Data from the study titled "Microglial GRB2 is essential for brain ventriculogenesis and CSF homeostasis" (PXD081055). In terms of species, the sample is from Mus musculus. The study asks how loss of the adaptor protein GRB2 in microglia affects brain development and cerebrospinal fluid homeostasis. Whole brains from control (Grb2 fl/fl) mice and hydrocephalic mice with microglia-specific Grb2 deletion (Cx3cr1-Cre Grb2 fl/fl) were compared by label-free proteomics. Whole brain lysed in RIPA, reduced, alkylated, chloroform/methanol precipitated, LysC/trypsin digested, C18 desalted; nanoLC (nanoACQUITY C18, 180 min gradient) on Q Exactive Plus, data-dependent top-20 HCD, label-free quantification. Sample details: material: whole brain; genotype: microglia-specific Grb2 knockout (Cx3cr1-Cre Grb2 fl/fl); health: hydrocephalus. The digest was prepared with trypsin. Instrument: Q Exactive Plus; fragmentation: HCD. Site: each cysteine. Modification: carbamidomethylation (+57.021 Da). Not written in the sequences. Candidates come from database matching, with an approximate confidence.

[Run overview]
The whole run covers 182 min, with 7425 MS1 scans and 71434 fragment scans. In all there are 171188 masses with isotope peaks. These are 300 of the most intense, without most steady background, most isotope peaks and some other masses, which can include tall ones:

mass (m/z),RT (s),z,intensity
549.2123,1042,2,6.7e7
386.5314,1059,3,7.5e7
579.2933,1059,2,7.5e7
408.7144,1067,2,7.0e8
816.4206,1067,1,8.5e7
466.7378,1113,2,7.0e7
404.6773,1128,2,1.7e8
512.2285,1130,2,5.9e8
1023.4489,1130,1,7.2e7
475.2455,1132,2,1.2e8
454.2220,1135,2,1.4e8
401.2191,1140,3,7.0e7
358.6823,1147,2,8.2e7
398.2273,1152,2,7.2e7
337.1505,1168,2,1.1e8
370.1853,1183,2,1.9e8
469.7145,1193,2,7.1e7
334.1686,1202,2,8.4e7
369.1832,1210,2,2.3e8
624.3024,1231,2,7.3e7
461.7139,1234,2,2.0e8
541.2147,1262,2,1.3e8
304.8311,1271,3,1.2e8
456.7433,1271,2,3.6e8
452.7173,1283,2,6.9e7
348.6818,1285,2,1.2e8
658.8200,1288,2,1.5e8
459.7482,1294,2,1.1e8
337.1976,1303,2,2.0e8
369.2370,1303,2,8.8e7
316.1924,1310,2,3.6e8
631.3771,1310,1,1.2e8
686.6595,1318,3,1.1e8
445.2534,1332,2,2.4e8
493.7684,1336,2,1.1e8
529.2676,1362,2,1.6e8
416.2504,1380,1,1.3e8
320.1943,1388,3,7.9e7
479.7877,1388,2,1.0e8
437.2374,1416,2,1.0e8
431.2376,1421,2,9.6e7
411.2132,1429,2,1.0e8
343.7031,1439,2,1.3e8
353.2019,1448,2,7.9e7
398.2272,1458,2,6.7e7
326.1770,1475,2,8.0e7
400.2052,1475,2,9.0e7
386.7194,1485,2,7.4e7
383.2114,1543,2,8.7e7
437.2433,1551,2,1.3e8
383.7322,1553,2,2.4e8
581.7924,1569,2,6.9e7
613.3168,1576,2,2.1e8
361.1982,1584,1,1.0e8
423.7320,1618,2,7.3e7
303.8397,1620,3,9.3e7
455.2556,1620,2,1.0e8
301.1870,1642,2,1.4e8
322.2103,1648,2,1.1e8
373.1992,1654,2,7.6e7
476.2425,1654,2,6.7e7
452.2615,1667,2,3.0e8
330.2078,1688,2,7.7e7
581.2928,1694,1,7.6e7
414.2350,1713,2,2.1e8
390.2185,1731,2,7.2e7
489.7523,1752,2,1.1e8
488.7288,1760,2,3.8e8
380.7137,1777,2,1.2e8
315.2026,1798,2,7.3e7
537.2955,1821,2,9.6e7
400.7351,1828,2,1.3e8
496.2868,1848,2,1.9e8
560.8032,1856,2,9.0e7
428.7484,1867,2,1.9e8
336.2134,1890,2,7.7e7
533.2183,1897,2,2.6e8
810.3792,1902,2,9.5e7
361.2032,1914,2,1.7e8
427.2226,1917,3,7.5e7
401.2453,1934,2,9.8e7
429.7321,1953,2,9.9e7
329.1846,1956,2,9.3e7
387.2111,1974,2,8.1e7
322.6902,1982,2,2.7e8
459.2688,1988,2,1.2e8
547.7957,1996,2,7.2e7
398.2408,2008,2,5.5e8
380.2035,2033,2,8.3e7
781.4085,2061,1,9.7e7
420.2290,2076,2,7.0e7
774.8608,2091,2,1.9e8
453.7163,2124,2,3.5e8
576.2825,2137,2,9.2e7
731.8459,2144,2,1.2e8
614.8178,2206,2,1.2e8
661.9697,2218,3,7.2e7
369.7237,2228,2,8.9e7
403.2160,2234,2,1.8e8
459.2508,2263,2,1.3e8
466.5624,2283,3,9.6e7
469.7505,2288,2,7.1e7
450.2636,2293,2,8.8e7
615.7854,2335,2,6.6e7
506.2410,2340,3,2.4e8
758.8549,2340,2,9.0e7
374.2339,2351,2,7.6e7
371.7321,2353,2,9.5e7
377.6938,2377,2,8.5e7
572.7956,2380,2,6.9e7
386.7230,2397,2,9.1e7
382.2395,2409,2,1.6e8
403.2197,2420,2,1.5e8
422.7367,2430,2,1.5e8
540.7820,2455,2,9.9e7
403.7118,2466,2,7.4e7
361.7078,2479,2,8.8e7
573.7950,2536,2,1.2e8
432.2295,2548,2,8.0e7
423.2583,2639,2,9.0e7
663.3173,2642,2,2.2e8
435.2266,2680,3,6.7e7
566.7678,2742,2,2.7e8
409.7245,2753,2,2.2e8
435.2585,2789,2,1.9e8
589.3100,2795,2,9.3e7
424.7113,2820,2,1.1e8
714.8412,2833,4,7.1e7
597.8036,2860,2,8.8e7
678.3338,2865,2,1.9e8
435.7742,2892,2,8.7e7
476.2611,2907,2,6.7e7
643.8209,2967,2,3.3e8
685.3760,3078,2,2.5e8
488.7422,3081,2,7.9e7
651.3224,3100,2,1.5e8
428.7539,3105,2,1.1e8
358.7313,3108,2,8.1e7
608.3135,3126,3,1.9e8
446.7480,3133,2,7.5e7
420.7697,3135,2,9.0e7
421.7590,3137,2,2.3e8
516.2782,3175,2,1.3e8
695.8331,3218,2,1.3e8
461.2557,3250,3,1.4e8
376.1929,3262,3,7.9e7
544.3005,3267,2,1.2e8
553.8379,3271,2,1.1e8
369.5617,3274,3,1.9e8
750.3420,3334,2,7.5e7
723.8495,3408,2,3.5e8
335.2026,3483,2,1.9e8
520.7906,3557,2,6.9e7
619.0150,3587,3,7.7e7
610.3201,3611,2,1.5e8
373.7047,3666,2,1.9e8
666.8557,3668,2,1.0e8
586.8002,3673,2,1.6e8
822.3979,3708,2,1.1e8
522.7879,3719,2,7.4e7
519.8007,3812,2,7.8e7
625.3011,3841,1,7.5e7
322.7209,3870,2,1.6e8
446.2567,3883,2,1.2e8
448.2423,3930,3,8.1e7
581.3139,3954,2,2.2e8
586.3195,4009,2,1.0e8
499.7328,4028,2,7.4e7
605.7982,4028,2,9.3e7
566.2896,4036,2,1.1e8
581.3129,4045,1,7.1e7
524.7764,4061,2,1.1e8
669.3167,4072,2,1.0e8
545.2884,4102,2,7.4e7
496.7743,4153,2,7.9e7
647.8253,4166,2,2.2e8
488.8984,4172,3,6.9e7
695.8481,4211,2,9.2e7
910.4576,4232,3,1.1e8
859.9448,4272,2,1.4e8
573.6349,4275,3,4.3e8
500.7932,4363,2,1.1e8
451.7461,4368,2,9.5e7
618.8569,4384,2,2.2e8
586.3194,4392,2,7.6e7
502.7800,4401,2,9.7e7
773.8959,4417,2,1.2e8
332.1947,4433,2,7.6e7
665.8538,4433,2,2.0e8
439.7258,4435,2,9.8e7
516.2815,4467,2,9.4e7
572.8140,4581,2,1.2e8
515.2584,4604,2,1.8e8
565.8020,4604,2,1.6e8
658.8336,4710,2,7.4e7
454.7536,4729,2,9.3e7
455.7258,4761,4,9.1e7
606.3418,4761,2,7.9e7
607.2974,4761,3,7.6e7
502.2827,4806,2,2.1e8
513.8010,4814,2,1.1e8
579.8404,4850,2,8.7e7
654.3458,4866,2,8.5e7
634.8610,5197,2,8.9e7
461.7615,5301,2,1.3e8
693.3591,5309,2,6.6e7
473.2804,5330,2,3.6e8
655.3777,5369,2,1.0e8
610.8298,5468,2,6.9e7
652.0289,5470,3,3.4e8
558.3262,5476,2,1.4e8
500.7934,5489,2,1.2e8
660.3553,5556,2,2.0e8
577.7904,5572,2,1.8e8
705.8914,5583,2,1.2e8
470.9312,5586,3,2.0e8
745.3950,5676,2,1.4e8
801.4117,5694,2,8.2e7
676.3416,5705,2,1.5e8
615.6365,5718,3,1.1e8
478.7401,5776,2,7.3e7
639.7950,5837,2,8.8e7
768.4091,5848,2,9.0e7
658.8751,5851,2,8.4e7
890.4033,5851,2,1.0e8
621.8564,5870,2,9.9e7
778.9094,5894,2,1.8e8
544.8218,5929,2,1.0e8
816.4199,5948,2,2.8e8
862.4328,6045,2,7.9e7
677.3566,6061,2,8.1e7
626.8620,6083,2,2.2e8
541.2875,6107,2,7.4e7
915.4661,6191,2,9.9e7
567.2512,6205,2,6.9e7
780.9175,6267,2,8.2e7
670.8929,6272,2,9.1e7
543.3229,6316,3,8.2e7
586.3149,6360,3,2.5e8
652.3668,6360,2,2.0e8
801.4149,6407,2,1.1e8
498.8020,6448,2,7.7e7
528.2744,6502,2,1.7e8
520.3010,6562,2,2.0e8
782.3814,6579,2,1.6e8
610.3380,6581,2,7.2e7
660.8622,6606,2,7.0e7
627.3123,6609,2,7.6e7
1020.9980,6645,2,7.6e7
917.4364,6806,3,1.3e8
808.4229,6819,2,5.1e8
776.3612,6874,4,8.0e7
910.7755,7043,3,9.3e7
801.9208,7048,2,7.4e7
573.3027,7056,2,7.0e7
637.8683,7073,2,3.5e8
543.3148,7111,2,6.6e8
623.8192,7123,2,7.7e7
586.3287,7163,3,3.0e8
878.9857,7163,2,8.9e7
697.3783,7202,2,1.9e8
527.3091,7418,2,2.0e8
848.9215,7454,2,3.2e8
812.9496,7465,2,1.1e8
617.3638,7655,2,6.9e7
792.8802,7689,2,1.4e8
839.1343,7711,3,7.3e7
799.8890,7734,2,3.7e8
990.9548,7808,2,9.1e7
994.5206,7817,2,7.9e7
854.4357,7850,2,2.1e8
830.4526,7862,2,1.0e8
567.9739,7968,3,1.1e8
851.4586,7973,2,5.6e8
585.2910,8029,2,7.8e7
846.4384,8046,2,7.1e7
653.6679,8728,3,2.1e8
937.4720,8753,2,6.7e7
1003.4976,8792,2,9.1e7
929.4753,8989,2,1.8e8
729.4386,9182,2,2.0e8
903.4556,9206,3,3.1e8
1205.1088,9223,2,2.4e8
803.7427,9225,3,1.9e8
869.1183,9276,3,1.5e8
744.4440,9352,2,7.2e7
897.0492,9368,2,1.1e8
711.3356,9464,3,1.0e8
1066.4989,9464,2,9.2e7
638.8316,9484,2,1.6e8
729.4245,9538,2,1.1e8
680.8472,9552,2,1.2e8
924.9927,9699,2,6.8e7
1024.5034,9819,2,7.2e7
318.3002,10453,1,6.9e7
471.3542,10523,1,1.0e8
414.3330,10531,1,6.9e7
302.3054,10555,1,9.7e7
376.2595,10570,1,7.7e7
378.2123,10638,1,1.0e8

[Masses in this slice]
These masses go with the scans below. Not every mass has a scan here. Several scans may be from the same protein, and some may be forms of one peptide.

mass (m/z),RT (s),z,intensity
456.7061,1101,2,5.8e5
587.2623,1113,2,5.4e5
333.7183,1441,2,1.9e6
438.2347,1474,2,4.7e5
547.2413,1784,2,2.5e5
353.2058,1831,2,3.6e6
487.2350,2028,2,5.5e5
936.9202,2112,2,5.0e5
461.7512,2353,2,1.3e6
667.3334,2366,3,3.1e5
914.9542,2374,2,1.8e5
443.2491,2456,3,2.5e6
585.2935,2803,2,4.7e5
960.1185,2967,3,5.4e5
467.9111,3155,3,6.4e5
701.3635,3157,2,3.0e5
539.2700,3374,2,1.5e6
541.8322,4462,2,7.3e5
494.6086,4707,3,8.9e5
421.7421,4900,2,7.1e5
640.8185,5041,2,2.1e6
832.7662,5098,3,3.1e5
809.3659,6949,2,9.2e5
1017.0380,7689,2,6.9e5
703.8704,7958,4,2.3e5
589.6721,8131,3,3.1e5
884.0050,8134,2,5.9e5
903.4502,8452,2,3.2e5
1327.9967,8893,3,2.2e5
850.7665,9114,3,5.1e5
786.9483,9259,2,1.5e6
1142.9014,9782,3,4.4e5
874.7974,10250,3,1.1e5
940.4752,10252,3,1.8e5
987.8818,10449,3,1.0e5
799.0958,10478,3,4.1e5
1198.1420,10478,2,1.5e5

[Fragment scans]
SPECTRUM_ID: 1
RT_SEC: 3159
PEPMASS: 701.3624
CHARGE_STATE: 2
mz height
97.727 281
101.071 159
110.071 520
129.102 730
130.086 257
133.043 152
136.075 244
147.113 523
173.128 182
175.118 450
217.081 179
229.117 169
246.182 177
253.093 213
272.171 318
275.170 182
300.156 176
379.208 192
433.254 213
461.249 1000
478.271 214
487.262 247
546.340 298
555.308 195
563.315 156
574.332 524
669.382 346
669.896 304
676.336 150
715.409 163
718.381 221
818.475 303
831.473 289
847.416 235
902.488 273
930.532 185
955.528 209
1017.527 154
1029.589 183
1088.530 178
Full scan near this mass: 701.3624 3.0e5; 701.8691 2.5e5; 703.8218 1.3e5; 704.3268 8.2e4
Peptide matches:
- IDAM(ox)HGVVGPYVK - 0.99
From: Phosphoglucomutase-1 (Pgm1, Q9D0F9)
Labelled peaks: 110.071 = H immonium; 129.102 = y1-H2O; 130.086 = y1-NH3; 136.075 = Y immonium; 147.113 = y1; 229.117 = b2; 246.182 = y2; 300.156 = b3; 478.271 = y9++; 563.315 = y5; 676.336 = b7-CH4SO; 818.475 = y8; 955.528 = y9

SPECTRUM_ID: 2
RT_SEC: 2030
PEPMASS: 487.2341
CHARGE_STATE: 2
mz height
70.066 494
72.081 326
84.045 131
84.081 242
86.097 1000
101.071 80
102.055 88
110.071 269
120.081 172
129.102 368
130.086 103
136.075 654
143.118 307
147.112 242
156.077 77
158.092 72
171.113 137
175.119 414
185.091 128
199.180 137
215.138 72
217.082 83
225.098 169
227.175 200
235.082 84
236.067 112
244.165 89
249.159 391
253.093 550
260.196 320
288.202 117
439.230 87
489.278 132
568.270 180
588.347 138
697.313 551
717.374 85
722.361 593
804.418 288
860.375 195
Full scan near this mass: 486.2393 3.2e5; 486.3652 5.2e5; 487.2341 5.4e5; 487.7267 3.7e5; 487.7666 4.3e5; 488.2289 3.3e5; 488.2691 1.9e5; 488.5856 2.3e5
Peptide matches:
- LYEEYTR - 0.99
From: Phosphatidylinositol 3-kinase regulatory subunit alpha (Pik3r1, P26450) (or a close relative)
Labelled peaks: 84.045 = E-H2O immonium; 86.097 = L/I immonium; 102.055 = E immonium; 136.075 = Y immonium; 158.092 = y1-NH3; 175.119 = y1; 249.159 = a2; 439.230 = y3; 568.270 = y4; 697.313 = y5; 860.375 = y6

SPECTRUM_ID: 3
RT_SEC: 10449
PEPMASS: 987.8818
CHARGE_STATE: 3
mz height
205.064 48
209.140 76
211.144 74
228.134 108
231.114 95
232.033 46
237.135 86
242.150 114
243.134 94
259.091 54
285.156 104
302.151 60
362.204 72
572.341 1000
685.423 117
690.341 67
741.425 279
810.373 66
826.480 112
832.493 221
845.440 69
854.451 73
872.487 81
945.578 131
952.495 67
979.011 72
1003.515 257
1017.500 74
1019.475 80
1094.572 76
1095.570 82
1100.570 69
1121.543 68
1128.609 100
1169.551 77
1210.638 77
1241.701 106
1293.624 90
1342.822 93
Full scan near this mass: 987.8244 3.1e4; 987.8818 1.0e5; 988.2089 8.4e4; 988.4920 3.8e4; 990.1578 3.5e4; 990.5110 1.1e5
Peptide matches:
- FTAPSMTSVLEQLNVINGILFIPLSQK selected as M+1 - 0.55
From: Clustered mitochondria protein homolog (Cluh, Q5SW19), if the peptide is right
Labelled peaks: 211.144 = int. IP; 228.134 = int. LN; 231.114 = b2-H2O; 242.150 = int. QL; 243.134 = int. LE; 285.156 = int. ING; 302.151 = b3-H2O; 362.204 = y3; 572.341 = y5; 685.423 = y6; 832.493 = y7; 945.578 = y8; 1017.500 = b10-H2O; 1342.822 = y12

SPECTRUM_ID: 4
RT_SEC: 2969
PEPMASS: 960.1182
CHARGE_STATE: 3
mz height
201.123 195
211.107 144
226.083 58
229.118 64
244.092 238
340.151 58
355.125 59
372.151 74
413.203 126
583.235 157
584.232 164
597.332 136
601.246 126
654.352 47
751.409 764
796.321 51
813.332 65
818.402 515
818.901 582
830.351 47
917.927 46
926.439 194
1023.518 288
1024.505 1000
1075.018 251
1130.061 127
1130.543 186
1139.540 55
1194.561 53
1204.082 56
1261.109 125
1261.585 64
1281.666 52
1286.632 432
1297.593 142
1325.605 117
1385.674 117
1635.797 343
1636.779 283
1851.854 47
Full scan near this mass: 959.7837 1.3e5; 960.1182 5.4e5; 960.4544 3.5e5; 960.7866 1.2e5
Peptide matches:
- EVENEQTPVSEPEEEKGSQPGPPVER selected as M+1 - 0.85
- EVENEQ(deam)TPVSEPEEEKGSQPGPPVER - 0.05
The extra dalton could be deamidation or an isotope peak.
From: Band 4.1-like protein 2 (Epb41l2, O70318)
Labelled peaks for the leading candidate: 201.123 = a2; 211.107 = b2-H2O; 226.083 = int. EN-H2O; 229.118 = b2; 244.092 = int. EN; 340.151 = b3-H2O; 372.151 = int. NEQ; 413.203 = int. PVSE; 583.235 = b5-H2O; 597.332 = y5; 601.246 = b5; 654.352 = y6; 751.409 = y7; 813.332 = b7-NH3; 818.402 = y15++; 818.901 = y15++ isotope; 830.351 = b7; 917.927 = y17-NH3++; 926.439 = y17++; 1023.518 = y10; 1024.505 = y19++; 1075.018 = y20++; 1130.061 = y21-H2O++; 1130.543 = y21-NH3++; 1194.561 = y22-H2O++; 1635.797 = y15; 1851.854 = y17

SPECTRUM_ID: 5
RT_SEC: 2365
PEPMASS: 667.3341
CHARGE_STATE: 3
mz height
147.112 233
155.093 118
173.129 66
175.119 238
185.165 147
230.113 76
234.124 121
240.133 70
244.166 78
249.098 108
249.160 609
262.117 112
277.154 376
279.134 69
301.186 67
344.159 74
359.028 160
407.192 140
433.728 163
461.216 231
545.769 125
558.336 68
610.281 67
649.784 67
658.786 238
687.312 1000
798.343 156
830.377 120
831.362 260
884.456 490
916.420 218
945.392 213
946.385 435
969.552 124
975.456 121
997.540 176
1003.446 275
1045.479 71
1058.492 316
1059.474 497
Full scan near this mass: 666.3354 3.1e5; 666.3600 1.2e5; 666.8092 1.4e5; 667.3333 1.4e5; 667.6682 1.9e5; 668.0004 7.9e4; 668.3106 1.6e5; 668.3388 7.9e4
Peptide matches:
- RPSVTQGTGLSTQPECGPK - 0.90
From: Non-lysosomal glucosylceramidase (Gba2, Q69ZF3)
Labelled peaks: 147.112 = y1; 244.166 = y2; 301.186 = y3; 344.159 = y6++; 433.728 = b9-H2O++; 461.216 = y4; 687.312 = y6; 798.343 = y7-NH3; 884.456 = b9; 916.420 = y8; 997.540 = b10; 1003.446 = y9

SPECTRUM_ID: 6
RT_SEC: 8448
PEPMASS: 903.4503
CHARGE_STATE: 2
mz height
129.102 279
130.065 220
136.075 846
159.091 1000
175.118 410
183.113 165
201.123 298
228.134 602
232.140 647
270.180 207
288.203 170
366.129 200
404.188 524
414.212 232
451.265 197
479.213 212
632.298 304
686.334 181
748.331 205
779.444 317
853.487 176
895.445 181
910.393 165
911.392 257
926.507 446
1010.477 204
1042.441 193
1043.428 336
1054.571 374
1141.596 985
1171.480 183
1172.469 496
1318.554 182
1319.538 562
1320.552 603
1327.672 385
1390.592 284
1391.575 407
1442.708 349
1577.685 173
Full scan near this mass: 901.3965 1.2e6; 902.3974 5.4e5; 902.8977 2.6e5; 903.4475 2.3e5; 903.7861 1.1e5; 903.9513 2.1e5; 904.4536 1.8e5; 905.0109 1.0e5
Peptide matches:
- LSYDWSQFNTLYLR - 0.99
From: Complex I intermediate-associated protein 30, mitochondrial (Ndufaf1, Q9CWX2)
Labelled peaks: 136.075 = Y immonium; 159.091 = W immonium; 175.118 = y1; 183.113 = b2-H2O; 201.123 = b2; 288.203 = y2; 366.129 = int. SYD; 451.265 = y3; 479.213 = b4; 779.444 = y6; 926.507 = y7; 1054.571 = y8; 1141.596 = y9; 1327.672 = y10; 1442.708 = y11

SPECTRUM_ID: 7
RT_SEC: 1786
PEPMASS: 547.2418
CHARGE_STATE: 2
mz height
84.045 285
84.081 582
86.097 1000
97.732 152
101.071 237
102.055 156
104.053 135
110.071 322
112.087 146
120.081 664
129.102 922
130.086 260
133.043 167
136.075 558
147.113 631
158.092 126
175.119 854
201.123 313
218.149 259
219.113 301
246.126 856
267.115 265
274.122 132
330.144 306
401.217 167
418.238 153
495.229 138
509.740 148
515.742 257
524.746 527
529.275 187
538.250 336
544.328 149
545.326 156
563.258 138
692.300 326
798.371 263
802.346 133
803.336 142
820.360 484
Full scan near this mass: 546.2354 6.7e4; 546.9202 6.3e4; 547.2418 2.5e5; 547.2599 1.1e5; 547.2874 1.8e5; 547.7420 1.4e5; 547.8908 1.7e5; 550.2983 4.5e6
Peptide matches:
- CLQEEMQR - 0.99
From: Coiled-coil domain-containing protein 91 (Ccdc91, Q9D8L5)
Labelled peaks: 84.045 = E-H2O immonium; 86.097 = L/I immonium; 101.071 = Q immonium; 102.055 = E immonium; 104.053 = M immonium; 112.087 = R-NH3 immonium; 133.043 = a1; 158.092 = y1-NH3; 175.119 = y1; 246.126 = a2; 274.122 = b2; 563.258 = y4; 692.300 = y5; 802.346 = y6-H2O; 803.336 = y6-NH3; 820.360 = y6

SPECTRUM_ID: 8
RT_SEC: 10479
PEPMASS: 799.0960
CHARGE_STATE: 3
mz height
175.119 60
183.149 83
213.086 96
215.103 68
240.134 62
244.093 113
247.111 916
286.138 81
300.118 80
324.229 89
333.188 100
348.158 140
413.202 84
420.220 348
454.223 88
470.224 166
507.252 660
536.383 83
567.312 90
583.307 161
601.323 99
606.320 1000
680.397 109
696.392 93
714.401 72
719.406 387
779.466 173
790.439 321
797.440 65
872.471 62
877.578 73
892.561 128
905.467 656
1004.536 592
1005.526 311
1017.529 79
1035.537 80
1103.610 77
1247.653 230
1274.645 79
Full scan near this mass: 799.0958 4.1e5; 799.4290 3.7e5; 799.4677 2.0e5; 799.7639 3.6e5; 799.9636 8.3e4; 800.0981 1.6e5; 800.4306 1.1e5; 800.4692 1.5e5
Peptide matches:
- ETSLGLLTGYLGSVVDAIVSSTGR - 0.99
From: RasGAP-activating-like protein 1 (Rasal1, Q9Z268)
Labelled peaks: 175.119 = y1; 213.086 = b2-H2O; 215.103 = int. VD; 286.138 = int. VDA; 300.118 = b3-H2O; 333.188 = y3; 413.202 = b4-H2O; 420.220 = y4; 470.224 = b5-H2O; 507.252 = y5; 583.307 = b6-H2O; 601.323 = b6; 606.320 = y6; 696.392 = b7-H2O; 714.401 = b7; 719.406 = y7; 790.439 = y8; 797.440 = b8-H2O; 872.471 = b9; 905.467 = y9; 1004.536 = y10; 1017.529 = b10-H2O; 1035.537 = b10; 1103.610 = y11; 1247.653 = y13

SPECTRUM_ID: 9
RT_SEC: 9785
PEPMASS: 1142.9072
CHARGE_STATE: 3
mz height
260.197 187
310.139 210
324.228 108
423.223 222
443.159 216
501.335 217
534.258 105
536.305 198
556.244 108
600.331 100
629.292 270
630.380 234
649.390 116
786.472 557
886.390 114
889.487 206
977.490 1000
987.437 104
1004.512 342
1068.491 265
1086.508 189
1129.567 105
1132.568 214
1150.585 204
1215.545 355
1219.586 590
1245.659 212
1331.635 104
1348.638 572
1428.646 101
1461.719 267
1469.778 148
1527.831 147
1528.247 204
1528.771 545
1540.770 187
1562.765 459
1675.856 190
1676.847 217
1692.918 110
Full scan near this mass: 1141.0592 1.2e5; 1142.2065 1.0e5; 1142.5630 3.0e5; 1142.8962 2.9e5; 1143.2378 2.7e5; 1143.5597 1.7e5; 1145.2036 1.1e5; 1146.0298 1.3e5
Peptide matches:
- DQGSQLQETVEPDPLLITLESQDCVEQLLK selected as M+1 - 0.99
From: Serine/threonine-protein phosphatase 6 regulatory subunit 2 (Ppp6r2, Q8R3Q2)
Labelled peaks: 260.197 = y2; 310.139 = int. PDP; 324.228 = int. PLL; 423.223 = int. PDPL; 501.335 = y4; 536.305 = int. PDPLL; 629.292 = b6; 630.380 = y5; 649.390 = int. PDPLLI; 886.390 = b8; 889.487 = y7; 987.437 = b9; 1004.512 = y8; 1068.491 = b10-H2O; 1086.508 = b10; 1132.568 = y9; 1215.545 = b11; 1219.586 = y10; 1331.635 = y11-NH3; 1348.638 = y11; 1461.719 = y12; 1562.765 = y13; 1675.856 = y14; 1676.847 = y14 isotope

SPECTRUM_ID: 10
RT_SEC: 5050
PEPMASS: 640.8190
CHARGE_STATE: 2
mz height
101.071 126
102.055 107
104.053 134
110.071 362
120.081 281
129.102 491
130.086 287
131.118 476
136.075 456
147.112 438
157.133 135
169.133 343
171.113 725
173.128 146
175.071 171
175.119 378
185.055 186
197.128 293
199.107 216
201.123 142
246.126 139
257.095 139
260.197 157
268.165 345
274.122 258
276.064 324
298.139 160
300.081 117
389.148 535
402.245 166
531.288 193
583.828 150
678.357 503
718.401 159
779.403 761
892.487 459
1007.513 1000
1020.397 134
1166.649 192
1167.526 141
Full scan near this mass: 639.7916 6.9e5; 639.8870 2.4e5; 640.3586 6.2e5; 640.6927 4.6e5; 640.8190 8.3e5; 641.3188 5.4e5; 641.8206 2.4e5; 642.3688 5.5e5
Peptide matches:
- LCDLTFEQVR - 0.99
From: Glycerophosphodiester phosphodiesterase 1 (Gde1, Q9JL56)
Labelled peaks: 101.071 = Q immonium; 102.055 = E immonium; 120.081 = F immonium; 175.119 = y1; 246.126 = a2; 274.122 = b2; 276.064 = int. CD; 389.148 = b3; 402.245 = y3; 531.288 = y4; 678.357 = y5; 779.403 = y6; 892.487 = y7; 1007.513 = y8

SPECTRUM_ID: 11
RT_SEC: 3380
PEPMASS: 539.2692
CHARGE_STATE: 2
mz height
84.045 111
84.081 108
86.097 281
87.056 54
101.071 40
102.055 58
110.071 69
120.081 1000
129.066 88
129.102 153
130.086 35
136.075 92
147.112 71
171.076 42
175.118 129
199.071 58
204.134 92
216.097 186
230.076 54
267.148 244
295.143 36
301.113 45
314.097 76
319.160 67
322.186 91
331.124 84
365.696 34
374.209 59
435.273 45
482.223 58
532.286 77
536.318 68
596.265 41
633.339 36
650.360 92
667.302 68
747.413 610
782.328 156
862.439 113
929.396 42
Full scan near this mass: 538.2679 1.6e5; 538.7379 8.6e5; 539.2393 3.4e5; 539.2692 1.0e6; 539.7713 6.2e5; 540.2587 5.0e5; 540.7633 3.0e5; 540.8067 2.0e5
Peptide matches:
- TNDPNTLFR - 0.99
From: RasGAP-activating-like protein 1 (Rasal1, Q9Z268)
Labelled peaks: 86.097 = L/I immonium; 87.056 = N immonium; 120.081 = F immonium; 175.118 = y1; 199.071 = b2-NH3; 216.097 = b2; 230.076 = int. ND; 314.097 = b3-NH3; 322.186 = y2; 331.124 = b3; 365.696 = y6-NH3++; 374.209 = y6++; 435.273 = y3; 536.318 = y4; 633.339 = y5-NH3; 650.360 = y5; 747.413 = y6; 862.439 = y7
Probable co-eluting peptide: FFDANYDGK [z=2] - 147.112 = y1; 204.134 = y2; 295.143 = b2; 319.160 = y3; 482.223 = y4; 596.265 = y5; 667.302 = y6; 782.328 = y7; 929.396 = y8

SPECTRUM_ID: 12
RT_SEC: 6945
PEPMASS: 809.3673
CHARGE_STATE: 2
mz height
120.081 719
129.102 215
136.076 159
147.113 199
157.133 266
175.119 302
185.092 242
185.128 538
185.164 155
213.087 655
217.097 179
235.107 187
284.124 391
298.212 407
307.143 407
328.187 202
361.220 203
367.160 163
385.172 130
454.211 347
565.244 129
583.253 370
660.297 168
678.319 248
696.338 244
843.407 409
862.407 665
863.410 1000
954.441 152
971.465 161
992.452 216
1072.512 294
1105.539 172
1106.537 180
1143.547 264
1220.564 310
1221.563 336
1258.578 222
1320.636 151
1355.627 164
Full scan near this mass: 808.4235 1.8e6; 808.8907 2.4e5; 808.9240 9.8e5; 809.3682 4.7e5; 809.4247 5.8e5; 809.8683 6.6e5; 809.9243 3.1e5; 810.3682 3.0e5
Peptide matches:
- FDPDATQFIEFCK - 0.99
From: Sodium channel protein type 2 subunit alpha (Scn2a, B1AWN6) (or a close relative)
Labelled peaks: 120.081 = F immonium; 129.102 = y1-H2O; 147.113 = y1; 235.107 = a2; 284.124 = int. PDA; 307.143 = y2; 385.172 = int. PDAT; 454.211 = y3; 565.244 = y4-H2O; 583.253 = y4; 660.297 = int. PDATQF; 678.319 = y11++; 696.338 = y5; 843.407 = y6; 954.441 = y7-NH3; 971.465 = y7; 1072.512 = y8; 1143.547 = y9; 1258.578 = y10; 1355.627 = y11

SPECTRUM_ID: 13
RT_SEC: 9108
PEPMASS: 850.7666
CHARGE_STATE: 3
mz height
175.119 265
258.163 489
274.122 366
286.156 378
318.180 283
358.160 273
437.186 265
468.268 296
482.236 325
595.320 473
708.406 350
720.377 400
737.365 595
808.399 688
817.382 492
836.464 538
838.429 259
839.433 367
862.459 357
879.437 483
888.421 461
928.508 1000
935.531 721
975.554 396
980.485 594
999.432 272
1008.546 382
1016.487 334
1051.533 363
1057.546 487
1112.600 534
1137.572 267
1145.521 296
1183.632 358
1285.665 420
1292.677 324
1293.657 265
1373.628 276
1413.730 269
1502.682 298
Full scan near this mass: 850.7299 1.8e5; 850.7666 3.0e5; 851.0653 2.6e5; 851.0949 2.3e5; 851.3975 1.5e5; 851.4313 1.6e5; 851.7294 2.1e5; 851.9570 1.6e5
Peptide matches:
- AATTHLLQVLEDLEQAHEEFQK - 0.99
From: RasGAP-activating-like protein 1 (Rasal1, Q9Z268)
Labelled peaks: 358.160 = int. LED; 468.268 = b9++; 482.236 = b5; 595.320 = b6; 708.406 = b7; 817.382 = y6; 836.464 = b8; 888.421 = y7; 935.531 = b9; 1016.487 = y8; 1145.521 = y9; 1292.677 = b12; 1373.628 = y11; 1502.682 = y12
Probable co-eluting peptide: LCYVALDFEQEMATAASSSSLEK [z=3] - 274.122 = b2; 437.186 = b3; 720.377 = b6; 737.365 = y7; 879.437 = y9; 980.485 = y10; 1051.533 = y11

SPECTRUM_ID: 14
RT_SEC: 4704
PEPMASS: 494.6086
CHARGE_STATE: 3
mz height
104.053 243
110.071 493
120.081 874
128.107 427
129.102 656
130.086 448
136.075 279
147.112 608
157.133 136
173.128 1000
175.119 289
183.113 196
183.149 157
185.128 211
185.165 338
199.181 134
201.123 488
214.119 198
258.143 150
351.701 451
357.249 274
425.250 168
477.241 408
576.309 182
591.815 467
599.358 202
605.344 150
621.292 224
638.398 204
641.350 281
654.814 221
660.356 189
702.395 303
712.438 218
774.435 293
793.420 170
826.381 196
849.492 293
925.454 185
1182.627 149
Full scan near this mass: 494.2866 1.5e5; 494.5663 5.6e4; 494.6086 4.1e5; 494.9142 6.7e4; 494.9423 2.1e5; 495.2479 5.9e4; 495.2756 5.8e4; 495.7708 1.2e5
Peptide matches:
- VTVGFEHLNQPIK - 0.99
From: Transmembrane protein 181A (Tmem181a, A0A338P7C9)
Labelled peaks: 110.071 = H immonium; 120.081 = F immonium; 129.102 = y1-H2O; 130.086 = y1-NH3; 147.112 = y1; 173.128 = a2; 183.113 = b2-H2O; 201.123 = b2; 258.143 = int. TVG; 357.249 = y3; 425.250 = y7++; 591.815 = y10++; 641.350 = y11++; 712.438 = y6; 849.492 = y7; 1182.627 = y10

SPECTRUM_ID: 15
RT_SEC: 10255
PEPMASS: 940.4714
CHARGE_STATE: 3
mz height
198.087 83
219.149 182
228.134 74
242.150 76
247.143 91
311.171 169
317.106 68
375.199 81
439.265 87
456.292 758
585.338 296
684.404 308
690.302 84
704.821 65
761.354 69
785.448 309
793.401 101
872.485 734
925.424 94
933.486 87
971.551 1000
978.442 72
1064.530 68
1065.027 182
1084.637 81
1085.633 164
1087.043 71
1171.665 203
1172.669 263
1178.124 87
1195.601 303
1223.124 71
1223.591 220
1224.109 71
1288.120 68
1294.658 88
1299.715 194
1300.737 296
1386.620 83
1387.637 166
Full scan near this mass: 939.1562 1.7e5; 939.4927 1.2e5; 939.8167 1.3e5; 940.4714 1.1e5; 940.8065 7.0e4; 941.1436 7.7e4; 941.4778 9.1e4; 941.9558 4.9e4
Peptide matches:
- VFQSNANYAENFIQSIVSTVEPALR + a sodium ion in place of a proton (+21.982 Da) (site open) - 0.90
From: Phosphoglucomutase-1 (Pgm1, Q9D0F9)
Labelled peaks: 219.149 = a2; 242.150 = int. IQ; 247.143 = b2; 375.199 = b3; 439.265 = y4-NH3; 456.292 = y4; 585.338 = y5; 684.404 = y6; 761.354 = b7; 785.448 = y7; 872.485 = y8; 971.551 = y9; 978.442 = b9-NH3; 1084.637 = y10; 1087.043 = y19++; 1171.665 = y11; 1172.669 = y11 isotope; 1299.715 = y12

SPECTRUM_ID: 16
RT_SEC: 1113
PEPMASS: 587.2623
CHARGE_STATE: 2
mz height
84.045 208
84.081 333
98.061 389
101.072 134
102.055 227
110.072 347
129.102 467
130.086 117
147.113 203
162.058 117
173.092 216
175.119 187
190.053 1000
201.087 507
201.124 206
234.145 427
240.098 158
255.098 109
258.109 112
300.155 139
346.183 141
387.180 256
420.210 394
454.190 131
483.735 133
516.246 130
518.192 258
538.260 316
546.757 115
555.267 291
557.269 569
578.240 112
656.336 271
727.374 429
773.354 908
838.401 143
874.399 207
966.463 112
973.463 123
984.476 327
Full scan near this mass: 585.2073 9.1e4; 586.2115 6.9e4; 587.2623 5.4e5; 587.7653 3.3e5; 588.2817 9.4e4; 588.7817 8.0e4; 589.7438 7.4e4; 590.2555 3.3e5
Peptide matches:
- (ac)-M(ox)EQAVHGESK - 0.99
From: Sterol-4-alpha-carboxylate 3-dehydrogenase, decarboxylating (Nsdhl, Q9R1J0)
Labelled peaks: 84.045 = E-H2O immonium; 84.081 = K-NH3 immonium; 101.072 = Q immonium; 102.055 = E immonium; 110.072 = H immonium; 129.102 = y1-H2O; 130.086 = y1-NH3; 147.113 = y1; 162.058 = a1; 190.053 = b1; 234.145 = y2; 240.098 = int. EQ-H2O; 255.098 = b2-CH4SO; 258.109 = int. EQ; 420.210 = y4; 454.190 = b4-CH4SO; 483.735 = y9-H2O++; 518.192 = b4; 555.267 = precursor-CH4SO++; 557.269 = y5; 656.336 = y6; 727.374 = y7; 838.401 = y8-NH3; 966.463 = y9-H2O; 984.476 = y9

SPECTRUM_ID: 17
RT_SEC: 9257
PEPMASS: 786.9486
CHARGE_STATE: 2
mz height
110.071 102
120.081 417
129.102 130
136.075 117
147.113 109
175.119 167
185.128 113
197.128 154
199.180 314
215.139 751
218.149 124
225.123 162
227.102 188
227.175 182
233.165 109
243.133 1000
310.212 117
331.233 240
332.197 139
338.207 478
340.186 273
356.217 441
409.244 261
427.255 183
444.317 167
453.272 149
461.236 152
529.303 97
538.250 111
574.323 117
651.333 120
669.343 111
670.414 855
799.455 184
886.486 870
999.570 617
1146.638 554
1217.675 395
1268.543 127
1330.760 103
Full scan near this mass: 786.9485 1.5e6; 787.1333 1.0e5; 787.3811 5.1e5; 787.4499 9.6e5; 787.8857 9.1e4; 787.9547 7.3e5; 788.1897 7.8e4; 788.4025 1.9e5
Peptide matches:
- ELLAFLSEPEILAK - 0.99
From: RAB7A-interacting MON1-CCZ1 complex subunit 1 (Rimoc1, Q8BR90)
Labelled peaks: 120.081 = F immonium; 129.102 = y1-H2O; 147.113 = y1; 185.128 = int. LA; 199.180 = int. LL-CO; 215.139 = a2; 218.149 = y2; 225.123 = b2-H2O; 227.102 = int. EP; 227.175 = int. LL; 243.133 = b2; 331.233 = y3; 332.197 = int. LAF; 338.207 = b3-H2O; 340.186 = int. PEI; 356.217 = b3; 409.244 = b4-H2O; 427.255 = b4; 444.317 = y4; 453.272 = int. PEIL; 574.323 = b5; 670.414 = y6; 799.455 = y7; 886.486 = y8; 999.570 = y9; 1146.638 = y10; 1217.675 = y11; 1330.760 = y12

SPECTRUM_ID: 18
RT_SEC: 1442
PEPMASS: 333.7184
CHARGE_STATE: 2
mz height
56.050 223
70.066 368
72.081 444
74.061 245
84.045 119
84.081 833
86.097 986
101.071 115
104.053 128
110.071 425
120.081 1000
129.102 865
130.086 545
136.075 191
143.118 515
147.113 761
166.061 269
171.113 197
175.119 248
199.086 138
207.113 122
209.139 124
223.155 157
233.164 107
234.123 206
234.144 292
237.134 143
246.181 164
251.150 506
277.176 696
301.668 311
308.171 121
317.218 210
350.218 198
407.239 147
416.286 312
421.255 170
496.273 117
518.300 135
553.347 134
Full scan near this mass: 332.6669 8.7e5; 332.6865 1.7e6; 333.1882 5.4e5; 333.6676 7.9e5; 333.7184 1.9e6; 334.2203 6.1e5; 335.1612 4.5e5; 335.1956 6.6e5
Peptide matches: not identified

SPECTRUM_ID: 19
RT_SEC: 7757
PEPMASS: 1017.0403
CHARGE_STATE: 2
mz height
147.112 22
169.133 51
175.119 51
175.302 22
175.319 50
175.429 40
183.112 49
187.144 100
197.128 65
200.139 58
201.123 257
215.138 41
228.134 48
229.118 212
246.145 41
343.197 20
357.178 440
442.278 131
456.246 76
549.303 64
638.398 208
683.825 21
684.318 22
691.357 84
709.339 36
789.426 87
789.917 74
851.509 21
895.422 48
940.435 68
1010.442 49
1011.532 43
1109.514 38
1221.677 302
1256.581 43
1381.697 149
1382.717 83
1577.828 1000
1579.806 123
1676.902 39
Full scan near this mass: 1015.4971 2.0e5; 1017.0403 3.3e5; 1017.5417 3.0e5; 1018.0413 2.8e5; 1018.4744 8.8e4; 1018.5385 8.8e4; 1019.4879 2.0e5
Peptide matches:
- DIQVPVCPLCNVPVPVAR - 0.99
From: AN1-type zinc finger protein 2B (Zfand2b, Q91X58)
Labelled peaks: 169.133 = int. VP-CO; 175.119 = y1; 197.128 = int. VP; 200.139 = int. QV-CO; 201.123 = a2; 228.134 = int. QV; 229.118 = b2; 357.178 = b3; 442.278 = y4; 456.246 = b4; 638.398 = y6; 691.357 = y12++; 789.426 = y14++; 851.509 = y8; 1011.532 = y9; 1221.677 = y11; 1381.697 = y12; 1577.828 = y14; 1676.902 = y15

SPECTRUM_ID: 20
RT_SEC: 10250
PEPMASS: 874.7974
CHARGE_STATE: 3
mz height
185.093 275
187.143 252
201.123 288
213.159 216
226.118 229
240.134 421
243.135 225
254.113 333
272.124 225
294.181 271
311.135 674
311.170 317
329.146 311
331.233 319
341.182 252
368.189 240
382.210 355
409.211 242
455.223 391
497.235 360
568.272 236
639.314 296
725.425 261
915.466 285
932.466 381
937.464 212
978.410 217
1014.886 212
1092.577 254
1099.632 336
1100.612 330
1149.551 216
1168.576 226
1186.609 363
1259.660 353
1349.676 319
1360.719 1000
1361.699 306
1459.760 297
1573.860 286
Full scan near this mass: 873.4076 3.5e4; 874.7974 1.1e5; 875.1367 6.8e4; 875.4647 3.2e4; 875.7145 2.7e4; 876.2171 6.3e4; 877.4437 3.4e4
Peptide matches:
- (ac)-AASGPAAAAPSGVLVTCGLEQVLEALK - 0.90
From: Transport and Golgi organization protein 6 homolog (Tango6, Q8C3S2)
Labelled peaks: 185.093 = b2; 226.118 = int. GPA; 240.134 = int. PAA; 254.113 = b3-H2O; 272.124 = b3; 311.135 = b4-H2O; 311.170 = int. PAAA; 329.146 = b4; 331.233 = y3; 341.182 = int. PSGV; 382.210 = int. PAAAA; 497.235 = b6; 568.272 = b7; 639.314 = b8; 1099.632 = y10; 1259.660 = y11; 1360.719 = y12; 1459.760 = y13

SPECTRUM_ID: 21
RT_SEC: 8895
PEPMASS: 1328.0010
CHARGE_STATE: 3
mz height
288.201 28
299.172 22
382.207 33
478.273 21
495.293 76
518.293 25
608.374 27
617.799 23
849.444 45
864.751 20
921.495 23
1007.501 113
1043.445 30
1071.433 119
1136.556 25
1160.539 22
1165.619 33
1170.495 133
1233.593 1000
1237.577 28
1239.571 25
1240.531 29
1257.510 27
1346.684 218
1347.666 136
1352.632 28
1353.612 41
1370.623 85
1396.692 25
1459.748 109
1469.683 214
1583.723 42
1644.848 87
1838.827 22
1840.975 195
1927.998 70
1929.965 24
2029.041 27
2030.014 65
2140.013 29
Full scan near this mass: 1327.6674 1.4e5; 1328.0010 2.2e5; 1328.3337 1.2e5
Peptide matches:
- MHSAVDCNGVVSLVGGPSALTSPVGQLLPEGTTTETEIR selected as M+2 - 0.90
From: Sodium channel protein type 2 subunit alpha (Scn2a, B1AWN6)
Labelled peaks: 288.201 = y2; 299.172 = int. GQL; 382.207 = int. PVGQ; 495.293 = int. PVGQL; 518.293 = y4; 608.374 = int. PVGQLL; 849.444 = y7; 1007.501 = y9; 1043.445 = a10; 1071.433 = b10; 1136.556 = y10; 1170.495 = b11; 1233.593 = y11; 1240.531 = b12-NH3; 1346.684 = y12; 1352.632 = b13-H2O; 1353.612 = b13-NH3; 1370.623 = b13; 1459.748 = y13; 1469.683 = b14; 1583.723 = b16; 1644.848 = y15; 1838.827 = b19; 1840.975 = y17; 1927.998 = y18; 2029.041 = y19; 2140.013 = b22

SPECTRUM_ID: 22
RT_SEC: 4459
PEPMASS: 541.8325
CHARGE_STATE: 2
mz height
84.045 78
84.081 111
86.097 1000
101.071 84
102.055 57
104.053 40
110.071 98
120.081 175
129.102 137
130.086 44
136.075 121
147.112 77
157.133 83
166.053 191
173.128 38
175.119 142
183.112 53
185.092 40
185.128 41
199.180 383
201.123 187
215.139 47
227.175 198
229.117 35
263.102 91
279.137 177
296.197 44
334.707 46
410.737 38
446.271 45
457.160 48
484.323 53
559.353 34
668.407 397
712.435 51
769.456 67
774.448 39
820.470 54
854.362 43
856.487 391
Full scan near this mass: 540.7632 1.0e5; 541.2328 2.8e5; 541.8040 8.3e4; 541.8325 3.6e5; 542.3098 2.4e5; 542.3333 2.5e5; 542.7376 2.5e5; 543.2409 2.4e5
Peptide matches:
- LLSTPSPVIR - 0.99
From: IQ calmodulin-binding motif-containing protein 1 (Iqcb1, Q8BP00)
Labelled peaks: 86.097 = L/I immonium; 173.128 = int. LS-CO; 175.119 = y1; 183.112 = int. LS-H2O; 185.092 = int. PS; 199.180 = a2; 201.123 = int. LS; 227.175 = b2; 296.197 = b3-H2O; 334.707 = y6++; 484.323 = y4; 668.407 = y6; 769.456 = y7; 856.487 = y8

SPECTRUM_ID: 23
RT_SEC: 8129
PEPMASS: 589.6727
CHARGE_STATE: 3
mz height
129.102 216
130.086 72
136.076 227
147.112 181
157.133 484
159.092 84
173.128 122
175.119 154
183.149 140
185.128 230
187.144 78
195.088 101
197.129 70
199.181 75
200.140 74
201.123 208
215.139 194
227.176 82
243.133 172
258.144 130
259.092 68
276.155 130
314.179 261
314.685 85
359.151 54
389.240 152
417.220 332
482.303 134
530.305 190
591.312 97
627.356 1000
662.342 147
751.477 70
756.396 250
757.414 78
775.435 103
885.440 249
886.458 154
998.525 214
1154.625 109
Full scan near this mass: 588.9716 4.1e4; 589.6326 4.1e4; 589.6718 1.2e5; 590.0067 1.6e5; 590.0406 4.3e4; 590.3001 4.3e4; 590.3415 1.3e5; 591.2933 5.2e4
Peptide matches:
- AILTTIGVLEEPLGNAR - 0.99
From: Serine/threonine-protein phosphatase 6 regulatory subunit 2 (Ppp6r2, Q8R3Q2)
Labelled peaks: 157.133 = a2; 175.119 = y1; 185.128 = b2; 187.144 = int. LT-CO; 197.129 = int. LT-H2O; 199.181 = int. IL-CO; 215.139 = int. LT; 227.176 = int. IL; 243.133 = int. LE; 259.092 = int. EE; 314.179 = y6++; 417.220 = y4; 482.303 = b5-H2O; 530.305 = y5; 627.356 = y6; 751.477 = b8-H2O; 756.396 = y7; 885.440 = y8; 998.525 = y9; 1154.625 = y11

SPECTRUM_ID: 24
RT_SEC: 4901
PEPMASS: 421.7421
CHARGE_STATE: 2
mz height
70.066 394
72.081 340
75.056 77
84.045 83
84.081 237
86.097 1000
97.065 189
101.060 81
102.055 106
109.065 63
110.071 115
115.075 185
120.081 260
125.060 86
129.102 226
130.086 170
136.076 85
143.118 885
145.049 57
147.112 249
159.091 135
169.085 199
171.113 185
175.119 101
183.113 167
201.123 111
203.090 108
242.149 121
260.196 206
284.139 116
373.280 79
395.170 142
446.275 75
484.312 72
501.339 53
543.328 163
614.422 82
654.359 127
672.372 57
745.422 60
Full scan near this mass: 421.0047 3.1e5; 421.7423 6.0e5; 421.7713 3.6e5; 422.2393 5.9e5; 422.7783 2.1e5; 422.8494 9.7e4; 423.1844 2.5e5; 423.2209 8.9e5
Peptide matches:
- GIEPWLK - 0.99
From: Serine/threonine-protein phosphatase 6 regulatory subunit 2 (Ppp6r2, Q8R3Q2)
Labelled peaks: 70.066 = P immonium; 84.045 = E-H2O immonium; 84.081 = K-NH3 immonium; 86.097 = L/I immonium; 102.055 = E immonium; 129.102 = y1-H2O; 130.086 = y1-NH3; 143.118 = a2; 147.112 = y1; 159.091 = W immonium; 171.113 = b2; 260.196 = y2; 284.139 = int. PW; 446.275 = y3; 543.328 = y4; 654.359 = y5-H2O; 672.372 = y5

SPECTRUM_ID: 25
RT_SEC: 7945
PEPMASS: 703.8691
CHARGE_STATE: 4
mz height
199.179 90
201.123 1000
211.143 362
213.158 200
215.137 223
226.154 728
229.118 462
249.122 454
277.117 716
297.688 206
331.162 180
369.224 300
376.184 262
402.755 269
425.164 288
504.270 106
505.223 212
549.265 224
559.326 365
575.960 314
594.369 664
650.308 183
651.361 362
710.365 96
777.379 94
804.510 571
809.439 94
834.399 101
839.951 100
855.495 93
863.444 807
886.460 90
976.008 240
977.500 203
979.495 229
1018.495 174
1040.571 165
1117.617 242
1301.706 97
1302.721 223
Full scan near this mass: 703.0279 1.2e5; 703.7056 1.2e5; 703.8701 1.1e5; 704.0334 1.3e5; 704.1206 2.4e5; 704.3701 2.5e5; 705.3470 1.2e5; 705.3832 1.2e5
Peptide matches:
- DIFEFPLPKPPDDPSPSEPLPKPPR - 0.90
From: Ankyrin repeat domain 34A (Ankrd34a, B2RW11)
Labelled peaks: 201.123 = a2; 211.143 = int. PL; 226.154 = int. PK; 229.118 = b2; 249.122 = int. FE-CO; 277.117 = int. FE; 297.688 = y5++; 369.224 = y3; 376.184 = b3; 402.755 = y7++; 425.164 = int. PPDD; 505.223 = b4; 559.326 = y10++; 575.960 = y16+++; 594.369 = y5; 650.308 = int. PKPPDD; 651.361 = y12++; 804.510 = y7; 863.444 = y16++; 976.008 = y18++; 1117.617 = y10; 1301.706 = y12

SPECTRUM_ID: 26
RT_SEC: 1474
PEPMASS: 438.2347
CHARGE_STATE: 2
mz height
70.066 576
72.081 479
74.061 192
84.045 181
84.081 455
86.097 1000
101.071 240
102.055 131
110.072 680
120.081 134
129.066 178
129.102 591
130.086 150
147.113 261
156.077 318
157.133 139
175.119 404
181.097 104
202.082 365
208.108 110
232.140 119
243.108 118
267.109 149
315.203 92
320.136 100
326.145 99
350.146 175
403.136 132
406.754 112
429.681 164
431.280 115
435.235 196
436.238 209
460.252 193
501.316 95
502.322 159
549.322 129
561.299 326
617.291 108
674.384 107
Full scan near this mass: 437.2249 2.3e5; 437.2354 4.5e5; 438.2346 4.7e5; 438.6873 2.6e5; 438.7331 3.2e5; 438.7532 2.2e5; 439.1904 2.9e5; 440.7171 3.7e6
Peptide matches:
- SNITVEGR - 0.90
- KGETDIGR - 0.10
The evidence is split between these peptides.
From: DENN domain-containing protein 1A (Dennd1a, Q8K382)
Labelled peaks for the leading candidate: 72.081 = V immonium; 74.061 = T immonium; 84.045 = E-H2O immonium; 86.097 = L/I immonium; 102.055 = E immonium; 175.119 = y1; 202.082 = b2; 232.140 = y2; 460.252 = y4; 561.299 = y5; 674.384 = y6

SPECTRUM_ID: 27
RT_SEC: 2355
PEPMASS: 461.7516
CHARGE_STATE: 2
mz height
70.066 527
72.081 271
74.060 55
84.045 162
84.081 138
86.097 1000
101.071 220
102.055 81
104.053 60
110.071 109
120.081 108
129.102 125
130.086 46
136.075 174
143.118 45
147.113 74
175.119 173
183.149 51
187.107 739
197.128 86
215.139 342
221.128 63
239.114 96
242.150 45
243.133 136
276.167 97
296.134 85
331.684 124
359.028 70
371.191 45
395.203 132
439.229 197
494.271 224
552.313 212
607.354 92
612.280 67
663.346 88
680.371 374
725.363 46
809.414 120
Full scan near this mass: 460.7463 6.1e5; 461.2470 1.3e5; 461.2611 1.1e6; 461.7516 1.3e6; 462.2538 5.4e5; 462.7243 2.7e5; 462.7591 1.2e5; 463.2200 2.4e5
Peptide matches:
- LEQLYTR - 0.99
From: DCN1-like protein 1 (Dcun1d1, Q9QZ73)
Labelled peaks: 74.060 = T immonium; 84.045 = E-H2O immonium; 86.097 = L/I immonium; 101.071 = Q immonium; 102.055 = E immonium; 136.075 = Y immonium; 175.119 = y1; 215.139 = a2; 242.150 = int. QL; 243.133 = b2; 276.167 = y2; 331.684 = y5-H2O++; 371.191 = b3; 439.229 = y3; 552.313 = y4; 663.346 = y5-NH3; 680.371 = y5; 809.414 = y6

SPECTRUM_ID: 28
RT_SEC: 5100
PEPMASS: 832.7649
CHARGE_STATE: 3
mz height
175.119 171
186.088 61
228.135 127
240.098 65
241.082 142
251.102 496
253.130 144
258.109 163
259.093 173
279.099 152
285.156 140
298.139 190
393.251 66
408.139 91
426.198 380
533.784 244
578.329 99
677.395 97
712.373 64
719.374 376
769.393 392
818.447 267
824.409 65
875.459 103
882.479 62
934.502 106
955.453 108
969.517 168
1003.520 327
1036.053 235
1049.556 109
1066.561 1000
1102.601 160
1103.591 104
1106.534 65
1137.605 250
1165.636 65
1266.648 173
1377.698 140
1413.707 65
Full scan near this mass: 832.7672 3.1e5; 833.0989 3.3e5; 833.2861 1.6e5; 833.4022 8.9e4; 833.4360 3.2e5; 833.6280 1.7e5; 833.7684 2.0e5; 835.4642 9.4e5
Peptide matches:
- PAEQPPVVGQVQEAPSIGLNNSHK - 0.99
From: Rho GTPase-activating protein 32 (Arhgap32, Q811P8)
Labelled peaks: 186.088 = int. GQ; 228.135 = int. QV; 240.098 = int. EQ-H2O; 258.109 = int. EQ; 285.156 = int. VGQ; 298.139 = b3; 393.251 = int. PPVV; 426.198 = b4; 533.784 = y10++; 578.329 = int. PPVVGQ; 712.373 = y6; 719.374 = b7; 769.393 = y7; 818.447 = b8; 875.459 = b9; 882.479 = y8; 969.517 = y9; 1003.520 = b10; 1036.053 = y20++; 1049.556 = y10-NH3; 1066.561 = y10; 1102.601 = b11; 1137.605 = y11; 1266.648 = y12; 1377.698 = y13-NH3; 1413.707 = b14-NH3

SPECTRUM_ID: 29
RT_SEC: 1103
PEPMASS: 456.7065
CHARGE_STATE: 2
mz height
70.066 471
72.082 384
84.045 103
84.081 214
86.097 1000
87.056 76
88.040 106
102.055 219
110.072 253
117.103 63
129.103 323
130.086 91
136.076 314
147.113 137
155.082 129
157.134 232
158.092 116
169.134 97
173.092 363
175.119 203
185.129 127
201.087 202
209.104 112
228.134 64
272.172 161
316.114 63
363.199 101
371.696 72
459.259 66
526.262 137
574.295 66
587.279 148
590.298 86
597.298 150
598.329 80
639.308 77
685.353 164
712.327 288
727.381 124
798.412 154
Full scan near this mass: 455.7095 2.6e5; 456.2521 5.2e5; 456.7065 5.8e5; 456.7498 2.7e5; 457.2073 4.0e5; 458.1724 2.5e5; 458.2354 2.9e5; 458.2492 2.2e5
Peptide matches:
- AEDAYTSR - 0.99
From: Clustered mitochondria protein homolog (Cluh, Q5SW19)
Labelled peaks: 84.045 = E-H2O immonium; 88.040 = D immonium; 102.055 = E immonium; 136.076 = Y immonium; 158.092 = y1-NH3; 173.092 = a2; 175.119 = y1; 201.087 = b2; 316.114 = b3; 363.199 = y3; 526.262 = y4; 597.298 = y5; 712.327 = y6

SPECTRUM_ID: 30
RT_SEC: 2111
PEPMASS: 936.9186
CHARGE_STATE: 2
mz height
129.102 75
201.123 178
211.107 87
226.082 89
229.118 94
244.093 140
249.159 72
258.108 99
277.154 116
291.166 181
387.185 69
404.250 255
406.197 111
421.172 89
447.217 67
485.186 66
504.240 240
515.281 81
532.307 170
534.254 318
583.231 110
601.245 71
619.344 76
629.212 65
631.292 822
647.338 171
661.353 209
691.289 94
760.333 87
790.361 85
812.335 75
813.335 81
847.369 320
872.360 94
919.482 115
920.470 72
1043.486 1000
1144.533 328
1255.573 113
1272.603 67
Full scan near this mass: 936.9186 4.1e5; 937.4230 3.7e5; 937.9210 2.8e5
Peptide matches:
- EVENEQTPVSEPEEEK - 0.90
From: Band 4.1-like protein 2 (Epb41l2, O70318)
Labelled peaks: 129.102 = y1-H2O; 201.123 = a2; 211.107 = b2-H2O; 226.082 = int. EN-H2O; 229.118 = b2; 244.093 = int. EN; 258.108 = int. EQ; 387.185 = y3-H2O; 485.186 = int. EPEE; 583.231 = b5-H2O; 601.245 = b5; 631.292 = y5; 760.333 = y6; 812.335 = b7-H2O; 847.369 = y7; 1043.486 = y9; 1144.533 = y10; 1255.573 = y11-NH3; 1272.603 = y11

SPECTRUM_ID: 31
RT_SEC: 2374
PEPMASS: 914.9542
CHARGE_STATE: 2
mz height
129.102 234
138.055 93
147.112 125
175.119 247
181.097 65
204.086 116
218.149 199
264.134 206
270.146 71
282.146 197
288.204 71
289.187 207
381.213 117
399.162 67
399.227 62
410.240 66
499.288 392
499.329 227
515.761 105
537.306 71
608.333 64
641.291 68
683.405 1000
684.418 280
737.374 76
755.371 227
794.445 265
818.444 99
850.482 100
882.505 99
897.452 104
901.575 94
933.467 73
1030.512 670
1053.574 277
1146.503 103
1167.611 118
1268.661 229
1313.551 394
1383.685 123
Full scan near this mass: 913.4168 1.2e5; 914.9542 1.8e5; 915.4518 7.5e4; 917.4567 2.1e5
Peptide matches:
- LSSSADTNGNAQPSPLAAK - 0.99
From: Sorbin and SH3 domain-containing protein 1 (Sorbs1, Q62417)
Labelled peaks: 129.102 = y1-H2O; 147.112 = y1; 218.149 = y2; 264.134 = int. PSP-H2O; 270.146 = b3-H2O; 282.146 = int. PSP; 289.187 = y3; 499.329 = y5; 537.306 = int. PSPLAA; 683.405 = y7; 794.445 = y8-NH3; 882.505 = y9; 1053.574 = y11; 1146.503 = b12; 1167.611 = y12; 1268.661 = y13; 1313.551 = b14-NH3; 1383.685 = y14

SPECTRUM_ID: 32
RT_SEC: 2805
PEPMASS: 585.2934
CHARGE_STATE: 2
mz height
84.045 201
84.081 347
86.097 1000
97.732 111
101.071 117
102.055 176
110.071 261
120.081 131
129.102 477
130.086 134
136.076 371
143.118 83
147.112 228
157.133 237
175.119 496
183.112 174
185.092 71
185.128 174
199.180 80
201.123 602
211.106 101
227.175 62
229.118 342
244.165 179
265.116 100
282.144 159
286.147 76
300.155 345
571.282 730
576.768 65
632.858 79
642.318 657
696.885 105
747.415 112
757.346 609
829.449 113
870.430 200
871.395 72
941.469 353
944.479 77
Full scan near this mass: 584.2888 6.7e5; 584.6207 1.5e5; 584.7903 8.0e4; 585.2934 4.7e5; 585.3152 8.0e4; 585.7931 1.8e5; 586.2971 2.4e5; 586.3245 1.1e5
Peptide matches:
- EVALDAPSPDR - 0.99
From: Complex I intermediate-associated protein 30, mitochondrial (Ndufaf1, Q9CWX2)
Labelled peaks: 84.045 = E-H2O immonium; 86.097 = L/I immonium; 102.055 = a1; 157.133 = int. AL-CO; 175.119 = y1; 185.092 = int. PS; 185.128 = int. AL; 201.123 = a2; 211.106 = b2-H2O; 229.118 = b2; 282.144 = b3-H2O; 286.147 = y5++; 300.155 = b3; 571.282 = y5; 642.318 = y6; 757.346 = y7; 870.430 = y8; 941.469 = y9

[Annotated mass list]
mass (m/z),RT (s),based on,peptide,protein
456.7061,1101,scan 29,AEDAYTSR,Cluh
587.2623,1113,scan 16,(ac)-M(ox)EQAVHGESK,Nsdhl
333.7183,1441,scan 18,unassigned,-
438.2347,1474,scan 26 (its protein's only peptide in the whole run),SNITVEGR,Dennd1a (rests on one peptide)
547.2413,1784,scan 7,CLQEEMQR,Ccdc91
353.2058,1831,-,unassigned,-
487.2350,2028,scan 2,LYEEYTR,Pik3r1 (or a close relative)
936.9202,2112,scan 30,EVENEQTPVSEPEEEK,Epb41l2
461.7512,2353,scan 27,LEQLYTR,Dcun1d1
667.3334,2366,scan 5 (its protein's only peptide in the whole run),RPSVTQGTGLSTQPECGPK,Gba2 (rests on one peptide)
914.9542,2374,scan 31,LSSSADTNGNAQPSPLAAK,Sorbs1
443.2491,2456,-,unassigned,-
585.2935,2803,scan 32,EVALDAPSPDR,Ndufaf1
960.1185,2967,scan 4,EVENEQTPVSEPEEEKGSQPGPPVER selected as M+1,Epb41l2
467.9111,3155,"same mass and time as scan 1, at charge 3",IDAM(ox)HGVVGPYVK,Pgm1
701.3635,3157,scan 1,IDAM(ox)HGVVGPYVK,Pgm1
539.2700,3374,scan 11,TNDPNTLFR,Rasal1
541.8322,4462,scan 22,LLSTPSPVIR,Iqcb1
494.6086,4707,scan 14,VTVGFEHLNQPIK,Tmem181a
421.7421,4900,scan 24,GIEPWLK,Ppp6r2
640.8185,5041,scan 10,LCDLTFEQVR,Gde1
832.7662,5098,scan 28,PAEQPPVVGQVQEAPSIGLNNSHK,Arhgap32
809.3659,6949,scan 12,FDPDATQFIEFCK,Scn2a (or a close relative)
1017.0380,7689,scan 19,DIQVPVCPLCNVPVPVAR,Zfand2b
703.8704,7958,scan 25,DIFEFPLPKPPDDPSPSEPLPKPPR,Ankrd34a
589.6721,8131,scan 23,AILTTIGVLEEPLGNAR,Ppp6r2
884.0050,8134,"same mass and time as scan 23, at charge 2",AILTTIGVLEEPLGNAR,Ppp6r2
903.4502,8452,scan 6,LSYDWSQFNTLYLR,Ndufaf1
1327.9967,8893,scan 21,MHSAVDCNGVVSLVGGPSALTSPVGQLLPEGTTTETEIR selected as M+2,Scn2a
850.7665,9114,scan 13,AATTHLLQVLEDLEQAHEEFQK,Rasal1
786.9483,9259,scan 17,ELLAFLSEPEILAK,Rimoc1
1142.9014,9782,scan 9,DQGSQLQETVEPDPLLITLESQDCVEQLLK selected as M+1,Ppp6r2
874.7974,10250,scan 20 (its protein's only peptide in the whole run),(ac)-AASGPAAAAPSGVLVTCGLEQVLEALK,Tango6 (rests on one peptide)
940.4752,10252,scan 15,VFQSNANYAENFIQSIVSTVEPALR with a sodium ion in place of a proton (+21.982 Da) (unlocalised),Pgm1
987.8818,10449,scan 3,FTAPSMTSVLEQLNVINGILFIPLSQK selected as M+1 (uncertain),"Cluh, if the peptide is right"
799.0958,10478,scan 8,ETSLGLLTGYLGSVVDAIVSSTGR,Rasal1
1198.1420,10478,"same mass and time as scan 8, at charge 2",ETSLGLLTGYLGSVVDAIVSSTGR,Rasal1

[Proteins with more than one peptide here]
- Scans 1 and 15: 2 peptides of Phosphoglucomutase-1 (Pgm1, Q9D0F9). These scans cover residues 28-52 and 222-234 of its 562 residues.
- Scans 4 and 30: 2 peptides of Band 4.1-like protein 2 (Epb41l2, O70318). These scans cover residues 29-54 of its 988 residues.
- Scans 6 and 32: 2 peptides of Complex I intermediate-associated protein 30, mitochondrial (Ndufaf1, Q9CWX2). These scans cover residues 67-77 and 199-212 of its 328 residues.
- Scans 8, 11 and 13: 3 peptides of RasGAP-activating-like protein 1 (Rasal1, Q9Z268). These scans cover residues 333-341, 408-431 and 776-797 of its 799 residues.
- Scans 9, 23 and 24: 3 peptides of Serine/threonine-protein phosphatase 6 regulatory subunit 2 (Ppp6r2, Q8R3Q2). These scans cover residues 224-253, 307-313 and 327-343 of its 923 residues.
- Scans 12 and 21: 2 peptides of Sodium channel protein type 2 subunit alpha (Scn2a, B1AWN6). These scans cover residues 644-682 and 1806-1818 of its 2006 residues. 1 of the peptides could also come from a close relative.